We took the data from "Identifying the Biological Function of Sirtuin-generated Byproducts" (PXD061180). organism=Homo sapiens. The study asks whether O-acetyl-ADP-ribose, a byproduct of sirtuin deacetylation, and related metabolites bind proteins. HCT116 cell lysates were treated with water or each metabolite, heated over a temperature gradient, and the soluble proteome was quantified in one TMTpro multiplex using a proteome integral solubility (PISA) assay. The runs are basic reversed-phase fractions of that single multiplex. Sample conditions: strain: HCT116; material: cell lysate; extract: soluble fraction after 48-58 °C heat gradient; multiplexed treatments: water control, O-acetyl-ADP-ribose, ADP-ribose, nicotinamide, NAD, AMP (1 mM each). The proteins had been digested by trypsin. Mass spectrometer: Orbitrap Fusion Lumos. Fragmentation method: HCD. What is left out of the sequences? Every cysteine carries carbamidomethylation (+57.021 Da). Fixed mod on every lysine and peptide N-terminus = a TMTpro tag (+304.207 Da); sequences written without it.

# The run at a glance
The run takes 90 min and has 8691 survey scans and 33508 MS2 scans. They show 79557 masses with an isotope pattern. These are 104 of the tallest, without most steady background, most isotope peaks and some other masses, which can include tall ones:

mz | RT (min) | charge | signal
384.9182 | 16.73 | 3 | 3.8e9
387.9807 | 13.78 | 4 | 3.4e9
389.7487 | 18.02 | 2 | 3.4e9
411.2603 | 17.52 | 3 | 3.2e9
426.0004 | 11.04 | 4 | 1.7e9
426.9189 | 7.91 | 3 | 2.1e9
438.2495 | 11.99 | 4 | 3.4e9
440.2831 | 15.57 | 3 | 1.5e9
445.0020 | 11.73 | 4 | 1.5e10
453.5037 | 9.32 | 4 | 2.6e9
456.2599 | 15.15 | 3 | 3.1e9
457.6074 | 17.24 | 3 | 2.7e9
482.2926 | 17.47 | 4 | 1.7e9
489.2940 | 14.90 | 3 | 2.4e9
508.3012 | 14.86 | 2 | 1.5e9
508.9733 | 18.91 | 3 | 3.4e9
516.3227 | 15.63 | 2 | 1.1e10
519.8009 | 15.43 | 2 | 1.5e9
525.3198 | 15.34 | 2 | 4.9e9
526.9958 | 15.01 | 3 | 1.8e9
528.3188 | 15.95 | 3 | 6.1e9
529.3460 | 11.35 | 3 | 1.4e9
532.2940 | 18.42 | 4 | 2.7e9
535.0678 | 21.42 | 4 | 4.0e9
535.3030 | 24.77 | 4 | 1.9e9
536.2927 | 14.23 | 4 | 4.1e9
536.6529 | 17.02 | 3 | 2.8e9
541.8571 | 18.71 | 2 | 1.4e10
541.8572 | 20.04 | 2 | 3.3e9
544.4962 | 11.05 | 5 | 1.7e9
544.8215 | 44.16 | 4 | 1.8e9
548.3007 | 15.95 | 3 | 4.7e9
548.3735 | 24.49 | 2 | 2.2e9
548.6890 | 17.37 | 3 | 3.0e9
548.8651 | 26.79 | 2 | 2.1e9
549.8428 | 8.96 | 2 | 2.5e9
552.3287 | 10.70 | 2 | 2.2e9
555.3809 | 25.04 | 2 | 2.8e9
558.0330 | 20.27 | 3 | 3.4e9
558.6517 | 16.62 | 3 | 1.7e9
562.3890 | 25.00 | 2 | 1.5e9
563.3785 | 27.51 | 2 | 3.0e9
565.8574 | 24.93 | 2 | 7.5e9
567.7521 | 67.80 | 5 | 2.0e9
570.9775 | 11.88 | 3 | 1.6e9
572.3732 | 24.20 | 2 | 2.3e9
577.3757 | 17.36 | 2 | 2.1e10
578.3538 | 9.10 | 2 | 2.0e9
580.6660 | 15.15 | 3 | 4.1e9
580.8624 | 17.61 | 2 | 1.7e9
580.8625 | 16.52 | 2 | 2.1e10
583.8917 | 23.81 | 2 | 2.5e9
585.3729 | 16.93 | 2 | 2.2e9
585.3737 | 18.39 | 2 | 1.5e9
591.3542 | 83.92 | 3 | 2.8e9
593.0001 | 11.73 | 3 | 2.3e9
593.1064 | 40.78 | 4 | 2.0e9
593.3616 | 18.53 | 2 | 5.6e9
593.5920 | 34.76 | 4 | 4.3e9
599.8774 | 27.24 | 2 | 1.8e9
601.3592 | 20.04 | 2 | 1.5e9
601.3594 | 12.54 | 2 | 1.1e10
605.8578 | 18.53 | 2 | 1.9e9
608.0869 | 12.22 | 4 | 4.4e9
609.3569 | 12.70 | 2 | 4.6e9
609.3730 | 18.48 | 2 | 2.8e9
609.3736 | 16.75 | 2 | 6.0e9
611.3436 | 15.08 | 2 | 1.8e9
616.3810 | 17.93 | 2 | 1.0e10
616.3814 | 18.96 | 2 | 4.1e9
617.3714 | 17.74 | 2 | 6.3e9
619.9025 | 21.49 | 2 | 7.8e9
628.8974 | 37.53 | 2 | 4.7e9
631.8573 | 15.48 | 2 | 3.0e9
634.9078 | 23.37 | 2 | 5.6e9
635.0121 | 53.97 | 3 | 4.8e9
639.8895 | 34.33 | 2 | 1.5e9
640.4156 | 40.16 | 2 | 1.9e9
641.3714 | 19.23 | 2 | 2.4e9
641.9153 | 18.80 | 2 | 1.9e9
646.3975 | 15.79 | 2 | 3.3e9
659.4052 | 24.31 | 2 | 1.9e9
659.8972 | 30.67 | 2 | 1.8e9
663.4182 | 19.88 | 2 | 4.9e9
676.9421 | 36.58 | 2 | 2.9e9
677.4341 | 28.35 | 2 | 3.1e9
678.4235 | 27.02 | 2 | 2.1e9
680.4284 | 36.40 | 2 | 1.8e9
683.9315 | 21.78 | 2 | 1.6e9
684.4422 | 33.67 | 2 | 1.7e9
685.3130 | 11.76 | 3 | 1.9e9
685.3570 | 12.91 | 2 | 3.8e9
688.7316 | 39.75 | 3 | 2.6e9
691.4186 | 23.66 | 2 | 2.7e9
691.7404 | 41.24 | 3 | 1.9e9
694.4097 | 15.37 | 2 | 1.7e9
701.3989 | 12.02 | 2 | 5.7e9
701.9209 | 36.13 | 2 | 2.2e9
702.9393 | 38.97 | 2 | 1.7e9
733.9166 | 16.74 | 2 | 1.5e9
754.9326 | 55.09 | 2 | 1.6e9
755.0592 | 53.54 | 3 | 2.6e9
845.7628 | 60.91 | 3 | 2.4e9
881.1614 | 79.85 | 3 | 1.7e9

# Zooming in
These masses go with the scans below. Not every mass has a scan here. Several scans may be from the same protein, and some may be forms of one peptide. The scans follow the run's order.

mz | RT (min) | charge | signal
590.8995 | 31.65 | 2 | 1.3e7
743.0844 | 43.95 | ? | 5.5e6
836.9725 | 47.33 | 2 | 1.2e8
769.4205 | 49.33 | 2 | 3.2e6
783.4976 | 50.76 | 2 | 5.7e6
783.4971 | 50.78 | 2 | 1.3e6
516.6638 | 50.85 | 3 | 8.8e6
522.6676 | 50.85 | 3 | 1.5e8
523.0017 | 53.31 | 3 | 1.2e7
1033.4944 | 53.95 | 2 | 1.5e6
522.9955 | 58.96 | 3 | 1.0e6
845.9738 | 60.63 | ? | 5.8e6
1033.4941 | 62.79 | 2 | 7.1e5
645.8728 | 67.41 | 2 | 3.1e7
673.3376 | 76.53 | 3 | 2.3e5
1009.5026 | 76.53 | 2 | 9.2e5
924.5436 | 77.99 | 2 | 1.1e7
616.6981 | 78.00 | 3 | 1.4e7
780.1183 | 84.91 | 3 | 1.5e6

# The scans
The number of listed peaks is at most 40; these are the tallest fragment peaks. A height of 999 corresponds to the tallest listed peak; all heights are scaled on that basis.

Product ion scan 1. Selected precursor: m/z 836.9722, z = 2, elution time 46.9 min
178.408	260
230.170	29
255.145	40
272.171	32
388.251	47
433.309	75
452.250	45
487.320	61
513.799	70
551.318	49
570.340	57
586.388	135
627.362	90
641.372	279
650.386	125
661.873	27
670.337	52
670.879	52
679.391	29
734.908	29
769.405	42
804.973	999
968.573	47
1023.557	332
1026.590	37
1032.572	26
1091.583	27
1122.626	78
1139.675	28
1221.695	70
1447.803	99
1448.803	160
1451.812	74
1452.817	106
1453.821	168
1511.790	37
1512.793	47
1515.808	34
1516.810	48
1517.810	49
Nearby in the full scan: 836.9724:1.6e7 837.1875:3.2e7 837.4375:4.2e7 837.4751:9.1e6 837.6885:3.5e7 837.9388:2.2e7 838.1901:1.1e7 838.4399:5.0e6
Peak assignments: y2-17 255.145 | y2 272.171 | b1 452.250 | b2-64 487.320 | b2 551.318 | b3-64 586.388 | y6 641.372 | b3 650.386 | precursor-64^2 804.973 | b7-64 968.573 | y10 1023.557 | b7 1032.572 | y11 1122.626 | y12 1221.695
Interpretation: M(ox)VVPGLDGAQIPR
Est. probability: 90%

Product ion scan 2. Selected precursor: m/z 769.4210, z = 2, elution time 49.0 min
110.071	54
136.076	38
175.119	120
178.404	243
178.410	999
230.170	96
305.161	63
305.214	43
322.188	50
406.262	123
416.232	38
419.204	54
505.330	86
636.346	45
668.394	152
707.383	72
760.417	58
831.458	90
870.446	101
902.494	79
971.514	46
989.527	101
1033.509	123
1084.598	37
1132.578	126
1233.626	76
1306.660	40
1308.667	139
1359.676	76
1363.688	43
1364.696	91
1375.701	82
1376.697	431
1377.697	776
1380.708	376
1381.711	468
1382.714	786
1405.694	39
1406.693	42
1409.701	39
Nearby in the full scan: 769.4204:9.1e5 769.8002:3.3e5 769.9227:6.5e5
Peak assignments: imm Y 136.076 | y1 175.119 | y2-17 305.161 | cleaved tag 305.214 | y2 322.188 | b1 406.262 | y3-17 419.204 | b2 505.330 | y5 636.346 | b3 668.394 | y6 707.383 | precursor-18^2 760.417 | b4 831.458 | y7 870.446 | b5 902.494 | b6-18 971.514 | b6 989.527 | y8 1033.509 | b7-18 1084.598 | y9 1132.578
Interpretation: TVYYASLNFR
Est. probability: 99%

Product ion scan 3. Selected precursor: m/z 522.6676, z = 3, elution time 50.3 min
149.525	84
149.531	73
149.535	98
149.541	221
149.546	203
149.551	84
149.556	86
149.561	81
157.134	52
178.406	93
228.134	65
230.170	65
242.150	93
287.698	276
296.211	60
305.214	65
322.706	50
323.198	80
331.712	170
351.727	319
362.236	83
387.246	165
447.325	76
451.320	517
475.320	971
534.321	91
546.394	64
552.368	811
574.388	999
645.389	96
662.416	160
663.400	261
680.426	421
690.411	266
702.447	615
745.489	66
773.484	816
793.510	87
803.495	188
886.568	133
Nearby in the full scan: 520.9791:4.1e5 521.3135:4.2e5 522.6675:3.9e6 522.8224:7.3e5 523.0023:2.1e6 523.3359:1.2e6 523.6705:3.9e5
Peak assignments: int(VQ) 228.134 | int(LQ) 242.150 | cleaved tag 305.214 | y3-18^2 331.712 | b1 362.236 | a2 447.325 | y1 451.320 | b2 475.320 | a3 546.394 | y2 552.368 | b3 574.388 | y3-18 662.416 | y3-17 663.400 | y3 680.426 | b4 702.447 | a5 745.489 | b5 773.484 | y4 793.510 | b6 886.568
Interpretation: GLVQALQTK
Est. probability: 99%

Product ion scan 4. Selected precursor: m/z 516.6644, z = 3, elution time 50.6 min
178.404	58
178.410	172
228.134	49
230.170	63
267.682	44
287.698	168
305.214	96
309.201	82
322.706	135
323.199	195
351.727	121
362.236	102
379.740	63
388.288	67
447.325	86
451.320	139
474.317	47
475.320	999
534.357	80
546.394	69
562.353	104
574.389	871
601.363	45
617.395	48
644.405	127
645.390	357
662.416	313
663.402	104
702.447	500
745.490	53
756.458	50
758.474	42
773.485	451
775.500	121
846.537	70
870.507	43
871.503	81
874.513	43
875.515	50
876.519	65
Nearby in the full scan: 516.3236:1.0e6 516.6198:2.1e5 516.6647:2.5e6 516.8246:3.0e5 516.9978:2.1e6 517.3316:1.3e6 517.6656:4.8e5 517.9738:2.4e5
Against scan 3, the neutral mass is about 18.01 Da lighter. Shared peaks include that scan's b1, b2, b3, b4, b5 and y1. Shifted by that mass: that scan's y2 to 534.357, y3 to 662.416, y4 to 775.500.
Peak assignments: int(VQ) 228.134 | y2^2 267.682 | cleaved tag 305.214 | y3-18^2 322.706 | y3-17^2 323.199 | b1 362.236 | y4-17^2 379.740 | a2 447.325 | y1 451.320 | b2 475.320 | y2 534.357 | a3 546.394 | b3 574.389 | y3-18 644.405 | y3-17 645.390 | y3 662.416 | b4 702.447 | a5 745.490 | b5-17 756.458 | y4-17 758.474 | b5 773.485 | y4 775.500 | y5 846.537
Interpretation: GLVQALQT(-h2o)K
Est. probability: 90%

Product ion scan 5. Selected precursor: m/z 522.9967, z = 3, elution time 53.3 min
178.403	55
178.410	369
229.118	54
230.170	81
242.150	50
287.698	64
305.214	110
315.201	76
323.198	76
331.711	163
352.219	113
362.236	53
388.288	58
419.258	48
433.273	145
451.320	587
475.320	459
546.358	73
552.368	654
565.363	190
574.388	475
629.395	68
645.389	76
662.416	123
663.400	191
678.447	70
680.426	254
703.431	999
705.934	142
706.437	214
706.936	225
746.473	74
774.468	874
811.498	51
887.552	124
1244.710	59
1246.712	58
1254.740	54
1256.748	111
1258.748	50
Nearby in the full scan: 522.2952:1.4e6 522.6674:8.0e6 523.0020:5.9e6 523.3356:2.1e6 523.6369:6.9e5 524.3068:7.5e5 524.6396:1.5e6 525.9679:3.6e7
Relative to scan 3, the neutral mass is about 0.99 Da heavier. Recurring here: that scan's b1, b2, b3, y1, y2 and y3. Moved by the same mass: that scan's b4 to 703.431, b5 to 774.468, b6 to 887.552.
Peak assignments: int(VQ(deam)) 229.118 | int(LQ) 242.150 | cleaved tag 305.214 | y3-18^2 331.711 | b1 362.236 | y1 451.320 | b2 475.320 | y2 552.368 | b3 574.388 | y3-18 662.416 | y3-17 663.400 | y3 680.426 | b4 703.431 | a5 746.473 | b5 774.468 | b6 887.552
Interpretation: GLVQ(deam)ALQTK
Est. probability: 99%

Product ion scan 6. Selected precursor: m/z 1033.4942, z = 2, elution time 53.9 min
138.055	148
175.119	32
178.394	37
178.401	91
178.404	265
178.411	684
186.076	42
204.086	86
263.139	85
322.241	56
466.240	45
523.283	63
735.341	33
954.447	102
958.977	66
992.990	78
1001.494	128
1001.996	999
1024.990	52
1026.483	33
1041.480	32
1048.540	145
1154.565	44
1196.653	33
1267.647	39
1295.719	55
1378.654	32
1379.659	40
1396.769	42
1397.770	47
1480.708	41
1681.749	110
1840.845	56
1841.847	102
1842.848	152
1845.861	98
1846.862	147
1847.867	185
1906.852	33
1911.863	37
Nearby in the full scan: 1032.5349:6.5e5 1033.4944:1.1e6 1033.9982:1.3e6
Peak assignments: y1 175.119 | y4 466.240 | b1 523.283 | y7-64 735.341 | b5 954.447 | precursor-64^2 1001.494 | precursor-17^2 1024.990 | b6 1041.480 | y10-64 1048.540 | b7 1154.565 | b8 1267.647 | y13-64 1378.654 | y13-64 iso1 1379.659
Interpretation: W(diox)TSQDSLLGM(ox)EFSGR
Est. probability: 40%
Next best: other, probability 60%

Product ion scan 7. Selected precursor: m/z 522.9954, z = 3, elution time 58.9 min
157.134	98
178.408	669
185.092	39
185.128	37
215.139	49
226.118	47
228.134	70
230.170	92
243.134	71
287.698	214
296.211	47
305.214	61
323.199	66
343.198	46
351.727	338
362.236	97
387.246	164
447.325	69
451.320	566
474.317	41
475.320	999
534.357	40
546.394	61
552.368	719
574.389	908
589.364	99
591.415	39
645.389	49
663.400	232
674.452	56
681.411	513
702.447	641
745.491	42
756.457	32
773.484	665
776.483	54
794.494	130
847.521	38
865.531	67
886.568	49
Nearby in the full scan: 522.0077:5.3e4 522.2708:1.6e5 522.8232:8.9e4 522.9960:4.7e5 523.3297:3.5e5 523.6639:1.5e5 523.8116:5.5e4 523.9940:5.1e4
Same precursor as scan 5, but 6 min later. A modification may sit on another residue here, which would move the fragments between the two sites. Shared peaks include that scan's b1, b2, b3, y1 and y2.
Peak assignments: int(AL-28) 157.134 | int(AL) 185.128 | int(LQ(deam)-28) 215.139 | int(VQ) 228.134 | int(LQ(deam)) 243.134 | cleaved tag 305.214 | b1 362.236 | a2 447.325 | y1 451.320 | b2 475.320 | y2-18 534.357 | a3 546.394 | y2 552.368 | b3 574.389 | y3-18 663.400 | a4 674.452 | y3 681.411 | b4 702.447 | a5 745.491 | b5-17 756.457 | b5 773.484 | y4-18 776.483 | y4 794.494 | y5-18 847.521 | y5 865.531 | b6 886.568
Interpretation: GLVQALQ(deam)TK
Est. probability: 99%

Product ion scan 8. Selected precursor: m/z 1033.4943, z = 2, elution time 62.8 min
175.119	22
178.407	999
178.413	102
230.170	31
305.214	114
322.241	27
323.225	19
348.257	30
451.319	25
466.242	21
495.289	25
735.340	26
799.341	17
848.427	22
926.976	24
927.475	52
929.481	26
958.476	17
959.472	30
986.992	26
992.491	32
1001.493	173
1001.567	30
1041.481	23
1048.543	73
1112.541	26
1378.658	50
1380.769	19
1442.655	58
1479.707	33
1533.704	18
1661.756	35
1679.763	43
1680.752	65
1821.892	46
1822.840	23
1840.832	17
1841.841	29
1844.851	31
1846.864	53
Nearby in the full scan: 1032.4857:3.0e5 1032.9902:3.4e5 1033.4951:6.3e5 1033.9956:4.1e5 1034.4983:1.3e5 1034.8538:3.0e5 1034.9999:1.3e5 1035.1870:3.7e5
Peak assignments: y1 175.119 | cleaved tag 305.214 | y4 466.242 | a1 495.289 | y7-64 735.340 | y7 799.341 | y8-64 848.427 | precursor-64^2 1001.493 | b6 1041.481 | y10-64 1048.543 | y10 1112.541 | y13-64 1378.658 | y13 1442.655 | y14-64 1479.707
Interpretation: W(diox)TSQDSLLGM(ox)EFSGR
Est. probability: 40%
Next best: other, probability 60%

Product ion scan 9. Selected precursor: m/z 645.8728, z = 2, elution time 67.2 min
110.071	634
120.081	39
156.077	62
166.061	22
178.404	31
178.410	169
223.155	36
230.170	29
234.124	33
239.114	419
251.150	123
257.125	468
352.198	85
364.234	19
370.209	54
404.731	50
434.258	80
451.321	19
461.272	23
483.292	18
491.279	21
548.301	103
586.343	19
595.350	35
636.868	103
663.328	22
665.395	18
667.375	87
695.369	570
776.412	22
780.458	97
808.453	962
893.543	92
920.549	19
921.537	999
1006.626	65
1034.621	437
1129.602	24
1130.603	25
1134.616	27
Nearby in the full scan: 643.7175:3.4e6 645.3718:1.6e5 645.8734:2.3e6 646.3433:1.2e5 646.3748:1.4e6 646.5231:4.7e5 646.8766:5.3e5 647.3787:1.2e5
Peak assignments: imm H 110.071 | imm F 120.081 | int(LH-28) 223.155 | y2-18 239.114 | int(LH) 251.150 | y2 257.125 | y3-18 352.198 | int(LLH) 364.234 | y3 370.209 | b1 434.258 | y4 483.292 | b2 491.279 | b3 548.301 | b8^2 586.343 | precursor-18^2 636.868 | a4 667.375 | b4 695.369 | a5 780.458 | b5 808.453 | a6 893.543 | b6 921.537 | a7 1006.626 | b7 1034.621
Interpretation: EGGFLLLHT
Est. probability: 99%

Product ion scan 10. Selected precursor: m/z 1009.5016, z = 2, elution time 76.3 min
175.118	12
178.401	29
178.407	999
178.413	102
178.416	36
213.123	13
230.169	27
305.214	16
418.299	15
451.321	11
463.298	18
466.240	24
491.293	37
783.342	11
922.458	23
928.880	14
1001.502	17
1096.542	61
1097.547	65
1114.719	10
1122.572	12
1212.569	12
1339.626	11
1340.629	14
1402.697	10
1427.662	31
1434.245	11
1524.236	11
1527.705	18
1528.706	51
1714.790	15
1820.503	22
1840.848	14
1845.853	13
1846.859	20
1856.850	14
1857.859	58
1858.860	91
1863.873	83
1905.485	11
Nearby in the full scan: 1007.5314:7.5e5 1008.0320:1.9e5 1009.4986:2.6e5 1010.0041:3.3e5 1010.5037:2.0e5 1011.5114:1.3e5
Peak assignments: y1 175.118 | cleaved tag 305.214 | a1 463.298 | y4 466.240 | b1 491.293 | y7 783.342 | b5 922.458 | y10 1096.542 | y10 iso1 1097.547 | b7 1122.572 | y12 1339.626 | y12 iso1 1340.629 | y14 1527.705
Interpretation: WTSQDSLLGMEFSGR
Est. probability: 90%

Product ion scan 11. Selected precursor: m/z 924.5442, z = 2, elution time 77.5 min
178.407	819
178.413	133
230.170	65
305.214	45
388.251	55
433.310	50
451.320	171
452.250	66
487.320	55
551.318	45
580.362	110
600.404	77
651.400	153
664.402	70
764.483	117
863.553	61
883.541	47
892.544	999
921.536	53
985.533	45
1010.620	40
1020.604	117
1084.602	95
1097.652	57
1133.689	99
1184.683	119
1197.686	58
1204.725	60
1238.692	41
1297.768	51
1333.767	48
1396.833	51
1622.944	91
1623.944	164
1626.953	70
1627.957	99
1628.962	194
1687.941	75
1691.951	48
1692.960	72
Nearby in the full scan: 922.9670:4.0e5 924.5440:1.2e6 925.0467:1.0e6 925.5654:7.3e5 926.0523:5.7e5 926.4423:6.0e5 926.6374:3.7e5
Peak assignments: cleaved tag 305.214 | y1-18 433.310 | y1 451.320 | b1 452.250 | b2-64 487.320 | b2 551.318 | y2 580.362 | b3-64 600.404 | y3 651.400 | b3 664.402 | y4 764.483 | y5 863.553 | precursor-64^2 892.544 | b6-64 921.536 | b6 985.533 | y6 1010.620 | b7-64 1020.604 | b7 1084.602 | y7 1097.652 | b8-64 1133.689 | y8 1184.683 | b8 1197.686 | b9-64 1204.725 | y9 1297.768 | b10-64 1333.767 | y10 1396.833
Interpretation: M(ox)VLSSFVLAEK
Est. probability: 99%

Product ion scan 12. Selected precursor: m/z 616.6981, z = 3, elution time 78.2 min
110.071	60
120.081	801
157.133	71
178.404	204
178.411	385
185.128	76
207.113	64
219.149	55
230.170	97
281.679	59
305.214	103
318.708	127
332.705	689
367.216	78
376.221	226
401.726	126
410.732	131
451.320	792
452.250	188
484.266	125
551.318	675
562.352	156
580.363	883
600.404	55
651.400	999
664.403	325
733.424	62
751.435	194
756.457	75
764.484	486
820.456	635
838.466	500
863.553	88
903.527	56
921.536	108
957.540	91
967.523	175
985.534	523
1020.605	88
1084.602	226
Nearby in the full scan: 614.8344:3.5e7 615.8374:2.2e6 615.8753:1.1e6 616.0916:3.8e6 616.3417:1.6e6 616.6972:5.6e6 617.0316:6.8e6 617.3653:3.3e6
The same neutral mass as scan 11, at another charge. The peaks in common include scan 11's b3, b6, b7, y1, y2, y3, y4 and y5.
Peak assignments: imm F 120.081 | int(LA-28) 157.133 | int(LA) 185.128 | y2-18^2 281.679 | cleaved tag 305.214 | y1 451.320 | b1 452.250 | b2 551.318 | y2-18 562.352 | y2 580.363 | b3-64 600.404 | y3 651.400 | b3 664.403 | b4-18 733.424 | b4 751.435 | y4 764.484 | b5-18 820.456 | b5 838.466 | y5 863.553 | b6-64 921.536 | a6 957.540 | b6-18 967.523 | b6 985.534 | b7-64 1020.605 | b7 1084.602
Interpretation: M(ox)VLSSFVLAEK
Est. probability: 99%

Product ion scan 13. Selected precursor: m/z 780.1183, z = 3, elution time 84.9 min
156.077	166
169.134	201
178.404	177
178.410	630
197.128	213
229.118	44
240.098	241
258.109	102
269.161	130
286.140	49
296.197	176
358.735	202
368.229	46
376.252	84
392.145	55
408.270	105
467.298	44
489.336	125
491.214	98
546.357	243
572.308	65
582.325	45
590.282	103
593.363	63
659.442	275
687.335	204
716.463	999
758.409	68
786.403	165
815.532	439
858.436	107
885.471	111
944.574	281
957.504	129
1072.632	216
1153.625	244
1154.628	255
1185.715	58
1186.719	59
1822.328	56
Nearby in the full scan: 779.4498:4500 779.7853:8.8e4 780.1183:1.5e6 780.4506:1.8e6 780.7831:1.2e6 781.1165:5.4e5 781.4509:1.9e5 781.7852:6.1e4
Peak assignments: y1 156.077 | int(PV-28) 169.134 | int(PV) 197.128 | int(VE) 229.118 | int(EQ-18) 240.098 | int(EQ) 258.109 | y2 269.161 | int(GVE) 286.140 | int(PVV) 296.197 | y3 368.229 | b1 376.252 | int(FED) 392.145 | y4 467.298 | b2 489.336 | int(VFED) 491.214 | b3 546.357 | int(PVVFE) 572.308 | y5 582.325 | b4 659.442 | int(PVVFED) 687.335 | b5 716.463 | b6 815.532 | y7 858.436 | b7 944.574 | y8 957.504 | b8 1072.632 | y10 1153.625 | y10 iso1 1154.628 | b9 1185.715 | b9 iso1 1186.719
Interpretation: ALGLGVEQLPVVFEDVVLH
Est. probability: 99%

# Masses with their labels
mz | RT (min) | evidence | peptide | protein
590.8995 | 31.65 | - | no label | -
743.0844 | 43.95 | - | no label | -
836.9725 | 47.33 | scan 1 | M(ox)VVPGLDGAQIPR | FASN
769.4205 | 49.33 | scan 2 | TVYYASLNFR | FASN
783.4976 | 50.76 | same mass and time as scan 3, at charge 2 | GLVQALQTK | FASN
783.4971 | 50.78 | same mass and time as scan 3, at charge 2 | GLVQALQTK | FASN
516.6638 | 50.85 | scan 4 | GLVQALQT(-h2o)K | FASN
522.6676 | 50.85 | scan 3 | GLVQALQTK | FASN
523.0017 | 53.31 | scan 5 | GLVQ(deam)ALQTK | FASN
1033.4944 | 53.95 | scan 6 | W(diox)TSQDSLLGM(ox)EFSGR (only a guess) | FASN, if the peptide is right
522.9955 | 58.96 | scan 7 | GLVQALQ(deam)TK | FASN
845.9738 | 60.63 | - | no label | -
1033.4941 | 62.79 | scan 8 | W(diox)TSQDSLLGM(ox)EFSGR (only a guess) | FASN, if the peptide is right
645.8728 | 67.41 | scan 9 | EGGFLLLHT | FASN
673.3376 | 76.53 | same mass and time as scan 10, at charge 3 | WTSQDSLLGMEFSGR | FASN
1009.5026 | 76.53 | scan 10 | WTSQDSLLGMEFSGR | FASN
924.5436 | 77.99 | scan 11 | M(ox)VLSSFVLAEK | FASN
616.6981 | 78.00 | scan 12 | M(ox)VLSSFVLAEK | FASN
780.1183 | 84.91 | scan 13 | ALGLGVEQLPVVFEDVVLH | FASN

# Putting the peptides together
- Scans 1, 2, 3, 4, 5, 7, 9, 10, 11, 12 and 13: 7 peptides of Fatty acid synthase (FASN, P49327). These scans cover residues 902-920, 1143-1151, 1159-1171, 1338-1346, 1565-1574, 1592-1606 and 2104-2114 of its 2511 residues. Scans 6 and 8 may belong here too.